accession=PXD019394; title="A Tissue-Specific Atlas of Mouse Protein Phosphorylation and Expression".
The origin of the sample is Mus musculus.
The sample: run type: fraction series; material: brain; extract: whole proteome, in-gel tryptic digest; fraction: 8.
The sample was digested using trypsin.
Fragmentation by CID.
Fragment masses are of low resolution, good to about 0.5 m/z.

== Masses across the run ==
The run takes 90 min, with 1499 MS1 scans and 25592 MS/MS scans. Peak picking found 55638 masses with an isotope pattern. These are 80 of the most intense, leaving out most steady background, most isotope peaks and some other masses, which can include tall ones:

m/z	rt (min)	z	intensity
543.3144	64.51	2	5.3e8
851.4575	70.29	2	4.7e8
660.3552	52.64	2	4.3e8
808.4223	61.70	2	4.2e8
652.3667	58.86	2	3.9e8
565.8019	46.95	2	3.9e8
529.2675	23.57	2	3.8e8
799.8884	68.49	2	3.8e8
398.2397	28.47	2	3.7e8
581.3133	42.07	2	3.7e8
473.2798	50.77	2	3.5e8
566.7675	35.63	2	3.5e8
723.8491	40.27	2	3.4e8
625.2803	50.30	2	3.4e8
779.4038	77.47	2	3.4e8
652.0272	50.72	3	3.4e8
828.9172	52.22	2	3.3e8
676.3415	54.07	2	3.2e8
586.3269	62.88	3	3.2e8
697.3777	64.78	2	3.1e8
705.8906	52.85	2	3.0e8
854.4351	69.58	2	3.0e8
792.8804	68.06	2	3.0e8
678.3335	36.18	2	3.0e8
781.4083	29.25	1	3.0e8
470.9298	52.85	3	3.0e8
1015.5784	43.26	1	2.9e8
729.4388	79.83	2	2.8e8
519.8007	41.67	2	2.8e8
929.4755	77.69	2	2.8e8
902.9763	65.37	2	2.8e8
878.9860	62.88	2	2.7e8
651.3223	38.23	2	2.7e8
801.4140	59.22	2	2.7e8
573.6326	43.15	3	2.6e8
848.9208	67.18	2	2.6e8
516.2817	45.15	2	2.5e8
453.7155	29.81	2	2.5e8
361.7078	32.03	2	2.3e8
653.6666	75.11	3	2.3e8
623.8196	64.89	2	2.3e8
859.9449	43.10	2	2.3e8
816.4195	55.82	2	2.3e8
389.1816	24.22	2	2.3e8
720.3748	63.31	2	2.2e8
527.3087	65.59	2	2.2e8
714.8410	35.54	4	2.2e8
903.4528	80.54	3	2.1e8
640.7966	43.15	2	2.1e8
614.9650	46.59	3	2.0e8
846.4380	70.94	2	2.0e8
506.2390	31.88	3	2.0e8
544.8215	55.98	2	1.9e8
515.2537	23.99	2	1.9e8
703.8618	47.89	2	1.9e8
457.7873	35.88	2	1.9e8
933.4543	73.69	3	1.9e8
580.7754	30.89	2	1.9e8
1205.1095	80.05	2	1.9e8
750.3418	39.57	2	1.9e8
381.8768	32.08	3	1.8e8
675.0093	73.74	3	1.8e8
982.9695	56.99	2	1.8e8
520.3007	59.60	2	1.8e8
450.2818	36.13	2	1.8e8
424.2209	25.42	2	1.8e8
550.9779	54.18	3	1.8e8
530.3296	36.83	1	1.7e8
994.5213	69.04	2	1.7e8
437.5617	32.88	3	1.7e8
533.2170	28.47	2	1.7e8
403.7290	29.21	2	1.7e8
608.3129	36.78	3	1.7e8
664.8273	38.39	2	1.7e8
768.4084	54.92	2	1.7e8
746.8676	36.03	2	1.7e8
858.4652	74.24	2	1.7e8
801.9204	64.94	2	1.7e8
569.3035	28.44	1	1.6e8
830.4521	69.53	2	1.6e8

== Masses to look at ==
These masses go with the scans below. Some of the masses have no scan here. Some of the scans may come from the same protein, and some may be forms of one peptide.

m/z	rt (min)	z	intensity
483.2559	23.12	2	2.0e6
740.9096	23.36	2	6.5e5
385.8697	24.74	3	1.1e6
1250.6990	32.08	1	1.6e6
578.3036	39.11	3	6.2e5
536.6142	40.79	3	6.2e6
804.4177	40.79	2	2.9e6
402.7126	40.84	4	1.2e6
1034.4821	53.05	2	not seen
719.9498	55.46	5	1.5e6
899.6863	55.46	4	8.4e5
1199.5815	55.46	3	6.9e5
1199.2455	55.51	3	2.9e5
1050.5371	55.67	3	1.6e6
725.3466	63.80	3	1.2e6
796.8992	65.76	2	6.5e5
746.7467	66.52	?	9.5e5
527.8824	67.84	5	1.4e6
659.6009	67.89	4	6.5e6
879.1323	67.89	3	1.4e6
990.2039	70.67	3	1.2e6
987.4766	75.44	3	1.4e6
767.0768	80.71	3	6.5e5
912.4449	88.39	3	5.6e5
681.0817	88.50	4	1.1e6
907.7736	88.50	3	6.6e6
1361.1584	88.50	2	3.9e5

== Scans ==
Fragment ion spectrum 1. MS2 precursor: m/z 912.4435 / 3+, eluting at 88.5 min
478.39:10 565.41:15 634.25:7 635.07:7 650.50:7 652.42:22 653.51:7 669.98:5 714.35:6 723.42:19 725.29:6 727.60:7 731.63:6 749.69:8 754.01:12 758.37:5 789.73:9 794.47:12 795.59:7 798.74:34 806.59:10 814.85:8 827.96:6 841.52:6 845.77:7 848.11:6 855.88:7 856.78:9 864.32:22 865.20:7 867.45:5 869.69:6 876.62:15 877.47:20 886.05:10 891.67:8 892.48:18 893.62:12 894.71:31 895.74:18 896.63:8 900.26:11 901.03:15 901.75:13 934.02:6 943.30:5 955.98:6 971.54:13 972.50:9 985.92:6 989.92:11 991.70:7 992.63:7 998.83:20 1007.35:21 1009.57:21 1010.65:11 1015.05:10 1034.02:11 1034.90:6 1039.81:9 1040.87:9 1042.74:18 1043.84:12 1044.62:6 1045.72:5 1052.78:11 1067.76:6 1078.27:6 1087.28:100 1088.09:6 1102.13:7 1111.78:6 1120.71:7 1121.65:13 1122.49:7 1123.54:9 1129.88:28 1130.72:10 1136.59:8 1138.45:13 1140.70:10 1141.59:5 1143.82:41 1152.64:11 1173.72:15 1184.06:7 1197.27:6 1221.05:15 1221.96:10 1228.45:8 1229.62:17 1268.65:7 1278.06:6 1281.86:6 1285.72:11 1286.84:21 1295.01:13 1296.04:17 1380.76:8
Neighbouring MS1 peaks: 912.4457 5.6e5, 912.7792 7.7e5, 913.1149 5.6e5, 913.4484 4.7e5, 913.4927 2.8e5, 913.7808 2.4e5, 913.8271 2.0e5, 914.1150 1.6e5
Proposed sequence: FEALAAHDALVELSGAMNTAAC[Propionamide]SLMK [85%]
Peaks accounted for: 478.39 = y4, 652.42 = y5, 653.51 = y5 13C, 723.42 = y6, 789.73 = b16-18(2+), 794.47 = y7, 795.59 = y7 13C, 798.74 = b16(2+), 864.32 = b17(2+), 877.47 = y8-18, 971.54 = b19(2+), 1007.35 = b20(2+), 1009.57 = y9, 1010.65 = y9 13C, 1042.74 = b21(2+), 1123.54 = y10-17, 1138.45 = y22(2+) or b11, 1140.70 = y10, 1141.59 = y10 13C, 1229.62 = b24(2+), 1268.65 = y12, 1295.01 = y25(2+) or b25(2+), 1380.76 = b13

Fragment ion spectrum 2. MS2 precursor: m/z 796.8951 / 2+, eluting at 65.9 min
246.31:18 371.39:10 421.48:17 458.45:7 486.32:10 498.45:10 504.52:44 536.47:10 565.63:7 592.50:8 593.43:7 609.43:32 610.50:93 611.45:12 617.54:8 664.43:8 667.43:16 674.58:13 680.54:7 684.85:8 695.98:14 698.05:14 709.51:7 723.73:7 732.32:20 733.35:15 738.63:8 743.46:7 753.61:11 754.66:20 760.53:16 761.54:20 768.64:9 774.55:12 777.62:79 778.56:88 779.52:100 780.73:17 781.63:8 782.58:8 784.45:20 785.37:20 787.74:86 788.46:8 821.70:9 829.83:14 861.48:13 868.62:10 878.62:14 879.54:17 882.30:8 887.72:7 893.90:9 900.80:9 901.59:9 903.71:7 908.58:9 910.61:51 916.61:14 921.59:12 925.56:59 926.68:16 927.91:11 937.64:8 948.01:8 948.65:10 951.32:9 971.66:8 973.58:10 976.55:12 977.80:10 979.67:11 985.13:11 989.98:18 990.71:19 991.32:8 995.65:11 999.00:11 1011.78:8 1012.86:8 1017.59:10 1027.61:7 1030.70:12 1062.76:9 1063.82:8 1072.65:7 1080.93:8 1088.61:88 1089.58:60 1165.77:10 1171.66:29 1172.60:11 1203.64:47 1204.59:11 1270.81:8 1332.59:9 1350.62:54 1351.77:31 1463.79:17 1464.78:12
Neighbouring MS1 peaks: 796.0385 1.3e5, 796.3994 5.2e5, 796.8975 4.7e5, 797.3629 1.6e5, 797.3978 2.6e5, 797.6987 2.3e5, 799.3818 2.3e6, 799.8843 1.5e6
Proposed sequence: KLFDYFNQDVFR with an M+1 precursor [99%]
Peaks accounted for: 371.39 = b3-18, 421.48 = y3, 486.32 = b4-18, 504.52 = b4, 536.47 = y4, 664.43 = y5, 667.43 = b5, 709.51 = b11(2+), 778.56 = y6, 787.74 = prec-18(2+), 910.61 = b7-18, 925.56 = y7, 926.68 = y7 13C, 1088.61 = y8, 1089.58 = y8 13C, 1171.66 = b9, 1172.60 = b9 13C, 1203.64 = y9, 1204.59 = y9 13C, 1270.81 = b10, 1350.62 = y10, 1351.77 = y10 13C, 1463.79 = y11, 1464.78 = y11 13C

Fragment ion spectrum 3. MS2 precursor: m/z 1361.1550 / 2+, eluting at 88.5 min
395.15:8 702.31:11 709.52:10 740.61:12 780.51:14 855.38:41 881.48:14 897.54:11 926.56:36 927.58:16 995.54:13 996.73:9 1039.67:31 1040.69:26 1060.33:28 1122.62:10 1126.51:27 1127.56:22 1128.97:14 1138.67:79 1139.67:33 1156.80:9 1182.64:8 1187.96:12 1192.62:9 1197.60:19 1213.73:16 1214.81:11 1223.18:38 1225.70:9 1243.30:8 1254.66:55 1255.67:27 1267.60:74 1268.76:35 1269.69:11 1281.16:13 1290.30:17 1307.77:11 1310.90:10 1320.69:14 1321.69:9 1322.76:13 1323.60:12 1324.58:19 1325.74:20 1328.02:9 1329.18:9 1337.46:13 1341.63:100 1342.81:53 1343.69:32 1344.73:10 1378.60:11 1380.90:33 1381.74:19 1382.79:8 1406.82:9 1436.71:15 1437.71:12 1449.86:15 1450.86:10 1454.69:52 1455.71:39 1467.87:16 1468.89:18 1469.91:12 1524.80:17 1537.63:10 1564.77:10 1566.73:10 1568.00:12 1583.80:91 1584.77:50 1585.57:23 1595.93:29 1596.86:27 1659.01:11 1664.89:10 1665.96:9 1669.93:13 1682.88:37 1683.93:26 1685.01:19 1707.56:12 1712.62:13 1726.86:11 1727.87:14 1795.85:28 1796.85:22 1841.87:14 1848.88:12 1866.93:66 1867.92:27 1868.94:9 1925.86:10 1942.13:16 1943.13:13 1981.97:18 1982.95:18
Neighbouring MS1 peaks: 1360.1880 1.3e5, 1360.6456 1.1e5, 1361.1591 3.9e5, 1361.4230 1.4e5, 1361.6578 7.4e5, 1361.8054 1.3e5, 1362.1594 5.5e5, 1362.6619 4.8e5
Relative to scan 1, the neutral mass is about 14.01 Da lighter. The peaks in common include scan 1's b13. Shifted by that mass: scan 1's y6 to 709.52, y7 to 780.51, y9 to 995.54, y10 to 1126.51, y12 to 1254.66.
Proposed sequence: FEALAAHDALVELSGAMNTAAC[Carbamidomethyl]SLMK [99%]
Peaks accounted for: 709.52 = y6, 740.61 = b7, 780.51 = y7, 855.38 = b8, 881.48 = y8, 926.56 = b9, 927.58 = b9 13C, 995.54 = y9, 996.73 = y9 13C, 1039.67 = b10, 1060.33 = y20(2+), 1126.51 = y10, 1127.56 = y10 13C, 1138.67 = b11, 1139.67 = b11 13C, 1197.60 = y11, 1223.18 = y24(2+), 1254.66 = y12, 1255.67 = y12 13C, 1267.60 = b12, 1268.76 = b12 13C, 1341.63 = y13, 1342.81 = y13 13C, 1380.90 = b13, 1381.74 = b13 13C, 1436.71 = y14-18, 1437.71 = y14-18 13C, 1449.86 = b14-18, 1450.86 = b14-18 13C, 1454.69 = y14, 1455.71 = y14 13C, 1467.87 = b14, 1468.89 = b14 13C, 1524.80 = b15, 1566.73 = y15-17, 1583.80 = y15, 1584.77 = y15 13C, 1595.93 = b16, 1596.86 = b16 13C, 1664.89 = y16-18, 1665.96 = y16-18 13C, 1682.88 = y16, 1683.93 = y16 13C, 1726.86 = b17, 1727.87 = b17 13C, 1795.85 = y17, 1796.85 = y17 13C, 1866.93 = y18, 1867.92 = y18 13C, 1942.13 = b19, 1943.13 = b19 13C, 1981.97 = y19, 1982.95 = y19 13C

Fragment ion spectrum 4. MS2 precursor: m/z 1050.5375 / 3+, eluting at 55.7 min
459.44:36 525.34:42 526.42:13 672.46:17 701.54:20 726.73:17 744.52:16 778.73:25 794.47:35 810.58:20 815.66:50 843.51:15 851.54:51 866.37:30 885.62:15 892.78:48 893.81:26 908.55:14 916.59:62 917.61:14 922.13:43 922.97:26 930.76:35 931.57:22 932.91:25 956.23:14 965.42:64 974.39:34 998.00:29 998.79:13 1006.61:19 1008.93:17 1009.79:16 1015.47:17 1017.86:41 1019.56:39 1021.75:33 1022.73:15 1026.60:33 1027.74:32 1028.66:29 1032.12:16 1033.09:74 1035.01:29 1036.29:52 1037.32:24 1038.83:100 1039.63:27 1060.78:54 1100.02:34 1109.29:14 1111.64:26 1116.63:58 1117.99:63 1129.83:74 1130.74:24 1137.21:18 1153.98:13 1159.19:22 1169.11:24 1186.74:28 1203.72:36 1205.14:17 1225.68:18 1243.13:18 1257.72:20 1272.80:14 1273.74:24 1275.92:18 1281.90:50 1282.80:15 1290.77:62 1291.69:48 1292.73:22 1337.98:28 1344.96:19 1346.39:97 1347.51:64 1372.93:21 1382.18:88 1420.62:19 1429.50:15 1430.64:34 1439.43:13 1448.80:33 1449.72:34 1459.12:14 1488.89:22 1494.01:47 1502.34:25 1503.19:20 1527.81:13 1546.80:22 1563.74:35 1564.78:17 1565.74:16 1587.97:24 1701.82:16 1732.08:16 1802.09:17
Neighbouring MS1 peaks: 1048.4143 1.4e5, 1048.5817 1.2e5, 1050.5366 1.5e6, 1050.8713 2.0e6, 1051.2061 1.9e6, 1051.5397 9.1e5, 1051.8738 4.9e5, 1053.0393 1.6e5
Proposed sequence: KPTPIQLNPAPDGSAVN[Deamidated]GTSSAETNLEALQK [95%]
Peaks accounted for: 459.44 = y4, 701.54 = y6, 744.52 = b15(2+), 778.73 = b7, 815.66 = y7, 851.54 = b17(2+), 892.78 = b8, 893.81 = b8 13C, 916.59 = y8, 917.61 = y8 13C, 930.76 = b19(2+), 974.39 = b20(2+), 1017.86 = b21(2+), 1060.78 = b10, 1116.63 = y10, 1117.99 = b23(2+), 1129.83 = y23(2+), 1159.19 = b24-18(2+), 1186.74 = y24(2+) or y11-17, 1203.72 = y11, 1243.13 = y25(2+), 1272.80 = b12 or y12-18, 1273.74 = y12-17, 1281.90 = b26(2+), 1290.77 = y12, 1291.69 = y12 13C, 1346.39 = b27(2+), 1372.93 = b28-18(2+), 1429.50 = b29-18(2+), 1448.80 = y14, 1449.72 = y14 13C, 1502.34 = b30(2+) or y30-18(2+), 1546.80 = y15-17, 1563.74 = y15, 1564.78 = y15 13C

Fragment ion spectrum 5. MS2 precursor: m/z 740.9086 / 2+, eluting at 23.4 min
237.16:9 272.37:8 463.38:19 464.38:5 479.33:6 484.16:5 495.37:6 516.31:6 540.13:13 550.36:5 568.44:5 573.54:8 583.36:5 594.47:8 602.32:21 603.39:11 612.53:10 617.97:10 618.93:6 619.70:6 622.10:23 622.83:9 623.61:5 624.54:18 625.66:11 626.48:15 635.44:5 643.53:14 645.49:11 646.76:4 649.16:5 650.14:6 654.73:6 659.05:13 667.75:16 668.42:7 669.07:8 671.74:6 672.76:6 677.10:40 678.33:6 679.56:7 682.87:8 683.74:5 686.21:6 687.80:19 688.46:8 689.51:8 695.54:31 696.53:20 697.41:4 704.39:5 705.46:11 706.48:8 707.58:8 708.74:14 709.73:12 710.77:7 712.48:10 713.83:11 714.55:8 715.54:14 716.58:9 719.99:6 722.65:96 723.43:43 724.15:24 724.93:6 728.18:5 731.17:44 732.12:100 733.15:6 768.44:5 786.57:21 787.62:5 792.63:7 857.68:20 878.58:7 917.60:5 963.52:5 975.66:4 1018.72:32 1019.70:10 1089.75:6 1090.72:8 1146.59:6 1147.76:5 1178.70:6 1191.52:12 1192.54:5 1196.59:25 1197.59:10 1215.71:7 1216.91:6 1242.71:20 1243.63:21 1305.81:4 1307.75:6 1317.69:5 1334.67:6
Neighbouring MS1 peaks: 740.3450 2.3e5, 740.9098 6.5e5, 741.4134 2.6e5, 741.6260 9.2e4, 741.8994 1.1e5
Proposed sequence: KRPLEAPPEAGSTK [99%]
Peaks accounted for: 463.38 = y5, 464.38 = y5 13C, 495.37 = b4, 624.54 = b5, 677.10 = y13(2+), 695.54 = b6, 732.12 = prec-18(2+), 768.44 = y8-18, 786.57 = y8, 787.62 = y8 13C, 792.63 = b7, 857.68 = y9, 1018.72 = b9, 1019.70 = b9 13C, 1089.75 = b10, 1178.70 = y12-18, 1215.71 = b12-18

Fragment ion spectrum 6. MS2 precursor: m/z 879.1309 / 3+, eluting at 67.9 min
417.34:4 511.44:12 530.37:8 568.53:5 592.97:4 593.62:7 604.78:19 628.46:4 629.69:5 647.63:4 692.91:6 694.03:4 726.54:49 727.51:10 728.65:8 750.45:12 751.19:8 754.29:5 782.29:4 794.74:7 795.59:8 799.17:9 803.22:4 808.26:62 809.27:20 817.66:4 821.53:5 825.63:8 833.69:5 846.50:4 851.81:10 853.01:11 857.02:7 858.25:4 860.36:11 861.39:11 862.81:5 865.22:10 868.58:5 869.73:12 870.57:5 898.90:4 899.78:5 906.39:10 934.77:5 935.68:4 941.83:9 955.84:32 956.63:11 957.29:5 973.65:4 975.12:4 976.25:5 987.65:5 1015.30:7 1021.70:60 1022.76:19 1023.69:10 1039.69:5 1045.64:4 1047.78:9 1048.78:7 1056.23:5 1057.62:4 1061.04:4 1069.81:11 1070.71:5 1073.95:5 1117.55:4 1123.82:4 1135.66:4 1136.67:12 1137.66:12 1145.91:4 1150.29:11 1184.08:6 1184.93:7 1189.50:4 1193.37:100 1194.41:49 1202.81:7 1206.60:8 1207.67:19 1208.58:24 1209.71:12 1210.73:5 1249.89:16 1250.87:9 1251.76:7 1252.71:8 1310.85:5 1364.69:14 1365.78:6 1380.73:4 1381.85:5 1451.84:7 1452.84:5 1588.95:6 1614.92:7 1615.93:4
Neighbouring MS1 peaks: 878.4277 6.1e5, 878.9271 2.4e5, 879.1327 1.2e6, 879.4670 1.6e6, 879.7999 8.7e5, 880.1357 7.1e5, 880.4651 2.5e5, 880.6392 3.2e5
Proposed sequence: HISC[Carbamidomethyl]PLLILHAEDDPVVPFHLGR [99%]
Peaks accounted for: 511.44 = y9(2+), 604.78 = b16(3+), 628.46 = b11(2+), 692.91 = b12(2+), 726.54 = y6 or y13(2+), 750.45 = b13(2+), 799.17 = b14-18(2+), 808.26 = b14(2+), 821.53 = b7, 825.63 = y7, 851.81 = y15(2+), 906.39 = b16(2+), 934.77 = b8, 935.68 = b8 13C, 955.84 = b17(2+), 1021.70 = y9, 1022.76 = y9 13C, 1047.78 = b9, 1048.78 = b9 13C, 1069.81 = y19(2+), 1136.67 = y10, 1193.37 = y21(2+), 1202.81 = b21(2+), 1249.89 = y22(2+), 1380.73 = y12, 1451.84 = y13, 1452.84 = y13 13C, 1588.95 = y14, 1614.92 = b14, 1615.93 = b14 13C

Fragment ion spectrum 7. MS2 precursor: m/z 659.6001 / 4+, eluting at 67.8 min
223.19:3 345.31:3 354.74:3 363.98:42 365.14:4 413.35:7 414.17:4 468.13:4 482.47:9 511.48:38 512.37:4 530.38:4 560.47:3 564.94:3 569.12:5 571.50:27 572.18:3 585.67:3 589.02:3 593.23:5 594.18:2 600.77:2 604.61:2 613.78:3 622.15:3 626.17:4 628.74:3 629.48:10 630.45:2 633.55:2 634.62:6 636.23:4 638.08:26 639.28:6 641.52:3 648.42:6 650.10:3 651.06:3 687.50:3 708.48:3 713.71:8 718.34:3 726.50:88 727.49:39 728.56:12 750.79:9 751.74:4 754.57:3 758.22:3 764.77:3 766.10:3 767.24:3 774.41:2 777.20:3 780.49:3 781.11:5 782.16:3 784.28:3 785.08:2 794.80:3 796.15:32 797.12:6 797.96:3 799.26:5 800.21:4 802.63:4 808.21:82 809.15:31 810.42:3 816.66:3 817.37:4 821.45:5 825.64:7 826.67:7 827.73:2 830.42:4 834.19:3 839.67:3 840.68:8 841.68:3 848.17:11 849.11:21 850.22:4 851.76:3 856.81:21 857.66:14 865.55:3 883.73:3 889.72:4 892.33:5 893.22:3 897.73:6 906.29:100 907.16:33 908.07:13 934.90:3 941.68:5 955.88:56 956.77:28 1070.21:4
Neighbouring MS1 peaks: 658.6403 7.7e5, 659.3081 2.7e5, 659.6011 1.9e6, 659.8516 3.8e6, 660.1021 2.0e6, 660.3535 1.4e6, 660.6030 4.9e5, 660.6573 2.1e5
The same neutral mass as scan 6, in a different charge state and at about the same time. The peaks in common include scan 6's b13(2+), b14(2+), b16(2+), b17(2+), y7 and y9(2+).
Proposed sequence: HISC[Carbamidomethyl]PLLILHAEDDPVVPFHLGR [99%]
Peaks accounted for: 345.31 = y3, 363.98 = y6(2+), 482.47 = y4, 511.48 = y9(2+), 571.50 = b15(3+), 629.48 = y5, 630.45 = y5 13C, 726.50 = y6, 727.49 = y6 13C, 750.79 = b13(2+), 796.15 = y21(3+), 808.21 = b14(2+), 825.64 = y7, 856.81 = b15(2+), 906.29 = b16(2+), 955.88 = b17(2+)

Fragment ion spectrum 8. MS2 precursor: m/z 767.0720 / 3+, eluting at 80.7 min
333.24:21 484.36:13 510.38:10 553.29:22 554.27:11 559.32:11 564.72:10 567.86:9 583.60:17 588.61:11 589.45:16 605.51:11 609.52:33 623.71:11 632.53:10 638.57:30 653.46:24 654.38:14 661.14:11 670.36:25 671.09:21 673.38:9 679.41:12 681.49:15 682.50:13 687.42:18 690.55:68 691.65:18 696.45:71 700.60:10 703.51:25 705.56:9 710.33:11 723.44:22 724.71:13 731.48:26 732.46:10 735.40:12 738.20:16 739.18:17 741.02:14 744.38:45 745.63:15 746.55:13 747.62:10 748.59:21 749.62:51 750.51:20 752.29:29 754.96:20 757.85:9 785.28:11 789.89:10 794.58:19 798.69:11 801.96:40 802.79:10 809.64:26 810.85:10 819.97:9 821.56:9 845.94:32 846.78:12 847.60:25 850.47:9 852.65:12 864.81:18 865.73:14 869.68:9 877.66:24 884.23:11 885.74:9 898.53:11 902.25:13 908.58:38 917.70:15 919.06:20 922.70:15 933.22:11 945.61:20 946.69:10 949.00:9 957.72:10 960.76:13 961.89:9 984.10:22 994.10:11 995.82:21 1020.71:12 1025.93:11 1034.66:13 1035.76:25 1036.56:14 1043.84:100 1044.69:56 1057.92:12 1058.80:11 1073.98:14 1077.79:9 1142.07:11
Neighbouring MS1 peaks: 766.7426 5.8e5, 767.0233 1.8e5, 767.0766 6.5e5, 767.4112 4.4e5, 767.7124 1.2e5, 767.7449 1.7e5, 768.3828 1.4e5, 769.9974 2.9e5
Proposed sequence: VLPWLSPEVLQ[Deamidated]QNLQGYDAK [90%]
Peaks accounted for: 333.24 = y3, 553.29 = y5, 567.86 = b10(2+), 583.60 = y10(2+), 609.52 = b5, 632.53 = b11(2+), 681.49 = y6, 696.45 = b6 or b12(2+), 744.38 = b13-18(2+), 794.58 = y7, 845.94 = y15(2+), 908.58 = y8, 922.70 = b8, 984.10 = b17(2+), 995.82 = y17(2+), 1043.84 = y18(2+)

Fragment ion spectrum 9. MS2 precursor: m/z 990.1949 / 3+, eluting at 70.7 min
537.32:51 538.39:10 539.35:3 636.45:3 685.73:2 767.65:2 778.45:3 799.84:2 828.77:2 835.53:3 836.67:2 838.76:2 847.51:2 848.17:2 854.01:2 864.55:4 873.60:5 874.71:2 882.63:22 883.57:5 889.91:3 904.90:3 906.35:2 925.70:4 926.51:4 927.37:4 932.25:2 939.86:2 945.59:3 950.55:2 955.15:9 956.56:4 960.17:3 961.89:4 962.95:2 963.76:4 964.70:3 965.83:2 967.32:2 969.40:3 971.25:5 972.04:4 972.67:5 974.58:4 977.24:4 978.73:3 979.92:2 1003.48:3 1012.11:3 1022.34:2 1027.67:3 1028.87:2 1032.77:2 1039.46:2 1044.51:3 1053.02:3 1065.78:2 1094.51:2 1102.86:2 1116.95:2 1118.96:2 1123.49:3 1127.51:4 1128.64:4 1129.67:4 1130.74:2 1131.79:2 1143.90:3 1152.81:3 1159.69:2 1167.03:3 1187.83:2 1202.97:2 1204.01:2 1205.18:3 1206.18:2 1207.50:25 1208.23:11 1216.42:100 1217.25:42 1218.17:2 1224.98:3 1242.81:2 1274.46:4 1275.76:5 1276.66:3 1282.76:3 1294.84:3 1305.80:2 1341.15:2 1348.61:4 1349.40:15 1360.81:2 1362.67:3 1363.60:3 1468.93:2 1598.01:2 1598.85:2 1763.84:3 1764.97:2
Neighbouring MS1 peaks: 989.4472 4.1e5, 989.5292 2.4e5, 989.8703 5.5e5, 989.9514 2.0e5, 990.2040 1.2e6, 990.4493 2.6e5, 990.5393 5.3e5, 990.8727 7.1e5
Proposed sequence: no peptide assigned

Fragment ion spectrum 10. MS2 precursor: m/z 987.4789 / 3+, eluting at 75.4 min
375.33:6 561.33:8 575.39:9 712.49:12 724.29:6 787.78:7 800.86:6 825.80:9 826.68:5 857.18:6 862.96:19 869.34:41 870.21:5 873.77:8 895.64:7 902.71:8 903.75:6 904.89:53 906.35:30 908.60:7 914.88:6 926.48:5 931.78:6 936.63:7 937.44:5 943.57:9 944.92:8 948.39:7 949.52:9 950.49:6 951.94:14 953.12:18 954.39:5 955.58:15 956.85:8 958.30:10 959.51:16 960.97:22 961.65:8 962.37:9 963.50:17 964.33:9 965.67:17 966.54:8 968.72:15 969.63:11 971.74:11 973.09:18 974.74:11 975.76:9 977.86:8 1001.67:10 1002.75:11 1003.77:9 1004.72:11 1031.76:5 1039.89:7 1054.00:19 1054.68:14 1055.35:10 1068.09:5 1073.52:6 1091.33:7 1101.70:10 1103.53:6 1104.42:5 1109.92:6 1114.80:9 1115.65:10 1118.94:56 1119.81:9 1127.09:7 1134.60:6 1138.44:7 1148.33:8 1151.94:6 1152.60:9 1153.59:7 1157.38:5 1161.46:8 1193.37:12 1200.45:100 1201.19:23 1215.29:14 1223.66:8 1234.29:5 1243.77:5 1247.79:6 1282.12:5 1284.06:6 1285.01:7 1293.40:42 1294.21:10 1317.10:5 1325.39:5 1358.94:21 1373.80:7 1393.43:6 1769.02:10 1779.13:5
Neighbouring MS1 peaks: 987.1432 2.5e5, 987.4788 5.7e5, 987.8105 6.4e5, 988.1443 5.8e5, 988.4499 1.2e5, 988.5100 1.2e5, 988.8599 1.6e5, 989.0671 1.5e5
Proposed sequence: DQMWYEDALASNHAIILYLHGNAGTR with an M+1 precursor [75%] / DQMWYEDALASN[Deamidated]HAIILYLHGNAGTR [20%]
Peaks accounted for (best match): 375.33 = b3, 561.33 = b4, 575.39 = y6, 712.49 = y7, 724.29 = b5, 825.80 = y15(2+), 869.34 = y16(2+), 904.89 = y17(2+), 906.35 = y24(3+), 960.97 = y18(2+), 1054.00 = y20(2+), 1068.09 = b18(2+), 1101.70 = y10, 1115.65 = b19-18(2+), 1118.94 = y21(2+), 1152.60 = b9, 1153.59 = b9 13C, 1193.37 = b20(2+), 1200.45 = y22(2+), 1223.66 = b10, 1293.40 = y23(2+), 1358.94 = y24(2+), 1393.43 = b25(2+)

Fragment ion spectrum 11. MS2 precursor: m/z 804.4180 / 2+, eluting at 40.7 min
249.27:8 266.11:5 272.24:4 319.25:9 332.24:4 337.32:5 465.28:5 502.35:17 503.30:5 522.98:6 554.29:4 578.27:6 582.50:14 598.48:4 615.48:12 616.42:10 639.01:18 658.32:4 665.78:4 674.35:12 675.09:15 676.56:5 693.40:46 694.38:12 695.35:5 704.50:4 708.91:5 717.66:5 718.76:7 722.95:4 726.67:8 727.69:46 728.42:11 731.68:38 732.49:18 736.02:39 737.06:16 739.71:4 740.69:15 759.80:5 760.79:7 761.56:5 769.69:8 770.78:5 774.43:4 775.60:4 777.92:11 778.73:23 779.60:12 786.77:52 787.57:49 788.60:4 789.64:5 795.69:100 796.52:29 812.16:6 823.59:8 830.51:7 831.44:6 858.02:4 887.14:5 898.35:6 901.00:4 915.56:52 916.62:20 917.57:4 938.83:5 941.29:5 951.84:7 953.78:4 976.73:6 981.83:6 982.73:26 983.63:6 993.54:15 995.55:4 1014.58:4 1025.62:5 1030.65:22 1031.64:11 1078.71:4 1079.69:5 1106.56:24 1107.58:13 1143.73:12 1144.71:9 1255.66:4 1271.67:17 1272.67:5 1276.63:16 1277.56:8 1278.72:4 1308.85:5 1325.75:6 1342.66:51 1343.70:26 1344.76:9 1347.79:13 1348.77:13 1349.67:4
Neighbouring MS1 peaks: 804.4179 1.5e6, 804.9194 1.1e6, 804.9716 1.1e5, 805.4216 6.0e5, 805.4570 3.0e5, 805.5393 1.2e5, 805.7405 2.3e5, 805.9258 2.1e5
Proposed sequence: HQAQIDHYLGLANK [99%]
Peaks accounted for: 249.27 = b2-17, 266.11 = b2, 319.25 = b3-18, 332.24 = y3, 337.32 = b3, 465.28 = b4, 502.35 = y5, 503.30 = y5 13C, 578.27 = b5, 582.50 = b10(2+), 598.48 = y6-17, 615.48 = y6, 639.01 = b11(2+), 674.35 = b12(2+), 693.40 = b6, 694.38 = b6 13C, 731.68 = b13(2+), 736.02 = y13(2+), 795.69 = prec-18(2+), 830.51 = b7, 915.56 = y8, 916.62 = y8 13C, 993.54 = b8, 1030.65 = y9, 1031.64 = y9 13C, 1106.56 = b9, 1107.58 = b9 13C, 1143.73 = y10, 1144.71 = y10 13C, 1271.67 = y11, 1272.67 = y11 13C, 1276.63 = b11, 1277.56 = b11 13C, 1325.75 = y12-17, 1342.66 = y12, 1343.70 = y12 13C, 1347.79 = b12, 1348.77 = b12 13C

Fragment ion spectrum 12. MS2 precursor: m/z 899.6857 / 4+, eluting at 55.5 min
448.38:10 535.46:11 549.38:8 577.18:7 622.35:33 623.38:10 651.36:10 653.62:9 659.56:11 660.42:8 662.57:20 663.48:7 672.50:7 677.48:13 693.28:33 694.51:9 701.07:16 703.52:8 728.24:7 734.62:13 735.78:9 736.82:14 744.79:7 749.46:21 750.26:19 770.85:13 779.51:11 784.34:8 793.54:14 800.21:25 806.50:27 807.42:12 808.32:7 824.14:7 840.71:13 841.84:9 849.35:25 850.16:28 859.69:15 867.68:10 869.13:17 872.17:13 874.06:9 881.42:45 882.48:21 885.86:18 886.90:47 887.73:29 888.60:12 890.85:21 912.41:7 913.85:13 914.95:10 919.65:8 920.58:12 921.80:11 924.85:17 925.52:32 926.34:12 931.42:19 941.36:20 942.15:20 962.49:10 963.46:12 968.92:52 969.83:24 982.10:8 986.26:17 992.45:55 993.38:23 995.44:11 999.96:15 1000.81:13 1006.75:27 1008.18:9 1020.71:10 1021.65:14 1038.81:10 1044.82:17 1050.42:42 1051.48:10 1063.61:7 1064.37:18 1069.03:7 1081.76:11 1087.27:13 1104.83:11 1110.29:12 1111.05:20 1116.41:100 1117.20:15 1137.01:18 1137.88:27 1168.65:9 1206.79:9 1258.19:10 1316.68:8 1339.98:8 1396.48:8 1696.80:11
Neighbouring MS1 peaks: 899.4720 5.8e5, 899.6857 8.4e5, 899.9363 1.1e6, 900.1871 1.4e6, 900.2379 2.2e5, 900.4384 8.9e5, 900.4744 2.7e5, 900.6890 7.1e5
Proposed sequence: LHSFESHKDEIFQVQWSPHNETILASSGTDR [99%]
Peaks accounted for: 448.38 = y4, 535.46 = y5, 622.35 = y6, 623.38 = y6 13C, 662.57 = b11(2+), 693.28 = y7, 703.52 = y19-18(3+), 800.21 = b13(2+), 806.50 = y8, 807.42 = y8 13C, 885.86 = y16(2+), 913.85 = b15(2+), 919.65 = y9, 968.92 = b24(3+), 992.45 = b25(3+), 1006.75 = b16(2+), 1020.71 = y10, 1050.42 = b17(2+) or b27(3+), 1081.76 = b9, 1137.01 = y20(2+), 1258.19 = y22(2+)

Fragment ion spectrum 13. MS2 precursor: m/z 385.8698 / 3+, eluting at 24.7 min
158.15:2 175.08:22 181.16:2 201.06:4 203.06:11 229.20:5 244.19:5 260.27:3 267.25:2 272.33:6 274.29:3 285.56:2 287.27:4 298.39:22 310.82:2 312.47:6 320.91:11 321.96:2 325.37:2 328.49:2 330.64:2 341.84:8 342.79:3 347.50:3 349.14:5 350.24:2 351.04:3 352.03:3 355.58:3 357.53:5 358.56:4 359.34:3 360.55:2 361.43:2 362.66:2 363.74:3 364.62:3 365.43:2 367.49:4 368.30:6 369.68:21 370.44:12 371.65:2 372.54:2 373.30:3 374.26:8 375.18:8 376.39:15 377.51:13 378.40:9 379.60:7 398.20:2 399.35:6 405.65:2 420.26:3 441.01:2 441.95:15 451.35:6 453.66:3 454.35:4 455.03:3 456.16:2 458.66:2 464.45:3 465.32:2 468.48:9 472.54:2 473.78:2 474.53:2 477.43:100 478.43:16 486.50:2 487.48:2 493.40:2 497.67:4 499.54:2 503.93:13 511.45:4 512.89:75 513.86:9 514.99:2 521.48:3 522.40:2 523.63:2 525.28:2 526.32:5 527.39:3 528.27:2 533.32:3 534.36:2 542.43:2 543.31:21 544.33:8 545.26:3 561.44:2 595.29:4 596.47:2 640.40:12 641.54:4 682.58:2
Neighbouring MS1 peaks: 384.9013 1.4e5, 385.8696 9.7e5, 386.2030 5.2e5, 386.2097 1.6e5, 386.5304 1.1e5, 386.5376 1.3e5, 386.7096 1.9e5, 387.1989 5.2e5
Proposed sequence: MAATVSPVSHR [99%]
Peaks accounted for: 175.08 = y1, 203.06 = b2, 298.39 = y5(2+), 320.91 = b7-18(2+), 375.18 = b4, 441.95 = y8(2+), 468.48 = y9-18(2+), 477.43 = y9(2+), 503.93 = y10-18(2+), 512.89 = y10(2+), 543.31 = b6-18, 544.33 = b6-18 13C, 595.29 = y5, 596.47 = y5 13C, 640.40 = b7-18, 641.54 = b7-18 13C

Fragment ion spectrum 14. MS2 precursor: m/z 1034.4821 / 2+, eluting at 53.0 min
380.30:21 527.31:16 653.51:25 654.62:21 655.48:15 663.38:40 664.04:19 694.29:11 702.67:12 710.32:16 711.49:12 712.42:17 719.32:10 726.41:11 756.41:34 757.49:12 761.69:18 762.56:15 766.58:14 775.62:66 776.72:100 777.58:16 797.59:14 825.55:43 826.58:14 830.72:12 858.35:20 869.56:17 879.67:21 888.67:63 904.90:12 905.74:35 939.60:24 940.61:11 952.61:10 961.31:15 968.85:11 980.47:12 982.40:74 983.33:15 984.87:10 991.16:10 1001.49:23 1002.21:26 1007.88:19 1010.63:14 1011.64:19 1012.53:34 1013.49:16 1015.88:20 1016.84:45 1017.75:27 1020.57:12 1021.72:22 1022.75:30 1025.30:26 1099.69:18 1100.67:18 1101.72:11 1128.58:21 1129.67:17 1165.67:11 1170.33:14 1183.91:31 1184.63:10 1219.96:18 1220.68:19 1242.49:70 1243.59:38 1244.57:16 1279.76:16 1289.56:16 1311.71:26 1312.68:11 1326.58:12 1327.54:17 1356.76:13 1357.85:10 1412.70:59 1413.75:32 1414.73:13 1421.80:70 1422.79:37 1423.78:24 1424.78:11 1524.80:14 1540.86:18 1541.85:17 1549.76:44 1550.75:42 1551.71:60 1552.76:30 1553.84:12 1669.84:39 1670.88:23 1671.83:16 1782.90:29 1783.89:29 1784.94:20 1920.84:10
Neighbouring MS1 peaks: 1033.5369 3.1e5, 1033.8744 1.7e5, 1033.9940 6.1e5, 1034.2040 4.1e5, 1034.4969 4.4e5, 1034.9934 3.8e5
Proposed sequence: HFIEQGIN[Deamidated]VC[Carbamidomethyl]LC[Carbamidomethyl]QSYAK [45%] / HFIEQGINVC[Carbamidomethyl]LC[Carbamidomethyl]QSYAK with an M+1 precursor [30%] / HFIEQGINVC[Carbamidomethyl]LC[Carbamidomethyl]Q[Deamidated]SYAK [15%]
Peaks accounted for (best match): 380.30 = b3-18, 527.31 = b4, 694.29 = b6-18, 712.42 = b6, 756.41 = y6, 757.49 = y6 13C, 825.55 = b7, 826.58 = b7 13C, 869.56 = y7, 1012.53 = y8-17, 1013.49 = y8-17 13C, 1128.58 = y9, 1129.67 = y9 13C, 1243.59 = y10, 1244.57 = y10 13C, 1356.76 = y11, 1357.85 = y11 13C, 1413.75 = y12, 1414.73 = y12 13C, 1669.84 = b14-18, 1783.89 = y15, 1784.94 = y15 13C

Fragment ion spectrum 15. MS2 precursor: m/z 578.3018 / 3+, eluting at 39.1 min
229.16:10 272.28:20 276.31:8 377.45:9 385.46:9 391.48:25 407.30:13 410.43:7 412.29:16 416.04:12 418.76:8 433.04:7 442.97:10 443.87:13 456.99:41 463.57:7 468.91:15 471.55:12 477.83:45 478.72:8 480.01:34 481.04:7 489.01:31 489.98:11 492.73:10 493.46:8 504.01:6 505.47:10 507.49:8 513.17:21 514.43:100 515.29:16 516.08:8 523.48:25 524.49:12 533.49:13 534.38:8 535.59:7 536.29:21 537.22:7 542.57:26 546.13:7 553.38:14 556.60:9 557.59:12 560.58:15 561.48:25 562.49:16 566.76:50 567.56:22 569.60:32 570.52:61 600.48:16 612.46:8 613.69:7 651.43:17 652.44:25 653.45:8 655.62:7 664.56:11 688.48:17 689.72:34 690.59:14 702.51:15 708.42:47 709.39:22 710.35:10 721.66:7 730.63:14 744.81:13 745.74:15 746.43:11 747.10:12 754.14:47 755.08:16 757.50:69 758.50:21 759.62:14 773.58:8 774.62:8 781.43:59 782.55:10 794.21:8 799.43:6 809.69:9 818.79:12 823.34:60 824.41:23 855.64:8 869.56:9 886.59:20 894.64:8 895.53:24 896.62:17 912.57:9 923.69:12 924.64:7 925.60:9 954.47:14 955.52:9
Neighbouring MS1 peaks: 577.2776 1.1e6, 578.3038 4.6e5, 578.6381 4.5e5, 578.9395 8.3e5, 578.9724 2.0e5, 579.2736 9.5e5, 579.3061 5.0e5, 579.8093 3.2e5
Proposed sequence: EAEALLREDGDFLVR [35%]
Peaks accounted for: 456.99 = b8(2+), 514.43 = b9(2+) or b5, 600.48 = b11(2+), 702.51 = y12(2+), 730.63 = b13(2+), 912.57 = b8

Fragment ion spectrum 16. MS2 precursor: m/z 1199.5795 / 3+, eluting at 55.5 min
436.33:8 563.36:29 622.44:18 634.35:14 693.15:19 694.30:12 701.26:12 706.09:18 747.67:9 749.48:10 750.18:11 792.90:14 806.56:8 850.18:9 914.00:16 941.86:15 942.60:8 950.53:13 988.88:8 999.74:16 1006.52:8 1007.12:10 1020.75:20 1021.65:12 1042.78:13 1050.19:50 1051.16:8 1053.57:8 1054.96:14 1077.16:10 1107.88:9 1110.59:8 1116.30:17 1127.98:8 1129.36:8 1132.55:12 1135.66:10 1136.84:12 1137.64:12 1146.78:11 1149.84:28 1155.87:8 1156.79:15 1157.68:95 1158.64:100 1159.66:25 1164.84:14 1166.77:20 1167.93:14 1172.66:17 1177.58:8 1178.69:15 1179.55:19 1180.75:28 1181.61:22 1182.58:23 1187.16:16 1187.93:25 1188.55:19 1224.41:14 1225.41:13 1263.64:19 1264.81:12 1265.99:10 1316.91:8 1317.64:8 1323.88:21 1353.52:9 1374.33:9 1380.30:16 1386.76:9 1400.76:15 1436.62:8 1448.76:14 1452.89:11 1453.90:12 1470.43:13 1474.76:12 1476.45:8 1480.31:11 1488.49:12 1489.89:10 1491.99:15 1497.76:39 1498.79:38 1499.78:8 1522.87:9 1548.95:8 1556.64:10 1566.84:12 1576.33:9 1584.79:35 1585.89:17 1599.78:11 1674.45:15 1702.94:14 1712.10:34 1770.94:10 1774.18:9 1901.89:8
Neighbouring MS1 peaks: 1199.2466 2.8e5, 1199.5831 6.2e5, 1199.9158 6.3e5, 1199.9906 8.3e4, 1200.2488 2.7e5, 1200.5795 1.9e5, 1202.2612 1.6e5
Relative to scan 12, the neutral mass is about 1.00 Da heavier. Shared peaks include that scan's b15(2+), b16(2+), y6, y8 and y10.
Proposed sequence: LHSFESHKDEIFQ[Deamidated]VQWSPHNETILASSGTDR [75%] / LHSFESHKDEIFQVQ[Deamidated]WSPHNETILASSGTDR [20%]
Peaks accounted for (best match): 622.44 = y6, 749.48 = y14(2+), 792.90 = y15(2+), 806.56 = y8, 850.18 = b14(2+), 914.00 = b15(2+), 999.74 = y18(2+), 1007.12 = b16(2+), 1020.75 = y10, 1021.65 = y10 13C, 1050.19 = b17(2+), 1149.84 = y11, 1158.64 = b19-18(2+), 1263.64 = y12, 1264.81 = y12 13C, 1323.88 = b11, 1380.30 = y24(2+), 1400.76 = y13, 1448.76 = y25(2+), 1452.89 = b24(2+) or b12-18, 1488.49 = b25(2+), 1497.76 = y14, 1498.79 = y14 13C, 1584.79 = y15, 1585.89 = y15 13C, 1599.78 = b13, 1712.10 = b30(2+), 1770.94 = y16

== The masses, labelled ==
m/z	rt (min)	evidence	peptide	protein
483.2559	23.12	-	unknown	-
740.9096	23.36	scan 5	KRPLEAPPEAGSTK	Nova1
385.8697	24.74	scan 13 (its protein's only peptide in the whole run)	MAATVSPVSHR	Cyp2j9 (rests on one peptide)
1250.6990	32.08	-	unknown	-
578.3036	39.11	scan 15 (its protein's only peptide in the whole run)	EAEALLREDGDFLVR (only a guess)	Shc3, if the peptide is right (rests on one peptide)
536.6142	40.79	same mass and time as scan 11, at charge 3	HQAQIDHYLGLANK	Rtn4
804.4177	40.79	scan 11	HQAQIDHYLGLANK	Rtn4
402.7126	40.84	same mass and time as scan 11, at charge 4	HQAQIDHYLGLANK	Rtn4
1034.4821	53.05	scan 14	HFIEQGIN[Deamidated]VC[Carbamidomethyl]LC[Carbamidomethyl]QSYAK (modification uncertain)	Got2
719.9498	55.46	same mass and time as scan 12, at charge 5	LHSFESHKDEIFQVQWSPHNETILASSGTDR	Rbbp4
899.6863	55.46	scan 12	LHSFESHKDEIFQVQWSPHNETILASSGTDR	Rbbp4
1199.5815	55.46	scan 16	LHSFESHKDEIFQ[Deamidated]VQWSPHNETILASSGTDR (site uncertain)	Rbbp4
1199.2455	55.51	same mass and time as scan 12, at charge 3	LHSFESHKDEIFQVQWSPHNETILASSGTDR	Rbbp4
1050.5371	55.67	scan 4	KPTPIQLNPAPDGSAVN[Deamidated]GTSSAETNLEALQK	Map2k1
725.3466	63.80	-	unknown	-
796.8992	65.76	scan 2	KLFDYFNQDVFR with an M+1 precursor	Inpp5a
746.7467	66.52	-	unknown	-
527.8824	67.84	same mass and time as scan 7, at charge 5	HISC[Carbamidomethyl]PLLILHAEDDPVVPFHLGR	Abhd12
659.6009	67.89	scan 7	HISC[Carbamidomethyl]PLLILHAEDDPVVPFHLGR	Abhd12
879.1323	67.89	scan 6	HISC[Carbamidomethyl]PLLILHAEDDPVVPFHLGR	Abhd12
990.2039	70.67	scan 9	unknown	-
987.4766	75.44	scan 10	DQMWYEDALASNHAIILYLHGNAGTR with an M+1 precursor (uncertain)	Abhd12
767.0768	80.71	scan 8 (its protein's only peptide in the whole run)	VLPWLSPEVLQ[Deamidated]QNLQGYDAK	Strada (rests on one peptide)
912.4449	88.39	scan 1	FEALAAHDALVELSGAMNTAAC[Propionamide]SLMK	Fh
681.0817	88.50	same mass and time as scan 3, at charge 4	FEALAAHDALVELSGAMNTAAC[Carbamidomethyl]SLMK	Fh
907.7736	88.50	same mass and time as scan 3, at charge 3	FEALAAHDALVELSGAMNTAAC[Carbamidomethyl]SLMK	Fh
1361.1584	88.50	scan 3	FEALAAHDALVELSGAMNTAAC[Carbamidomethyl]SLMK	Fh

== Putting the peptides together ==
- Scans 6, 7 and 10: 2 peptides of Lysophosphatidylserine lipase ABHD12 (Abhd12, Q99LR1). These scans cover residues 156-181 and 320-342 of its 398 residues.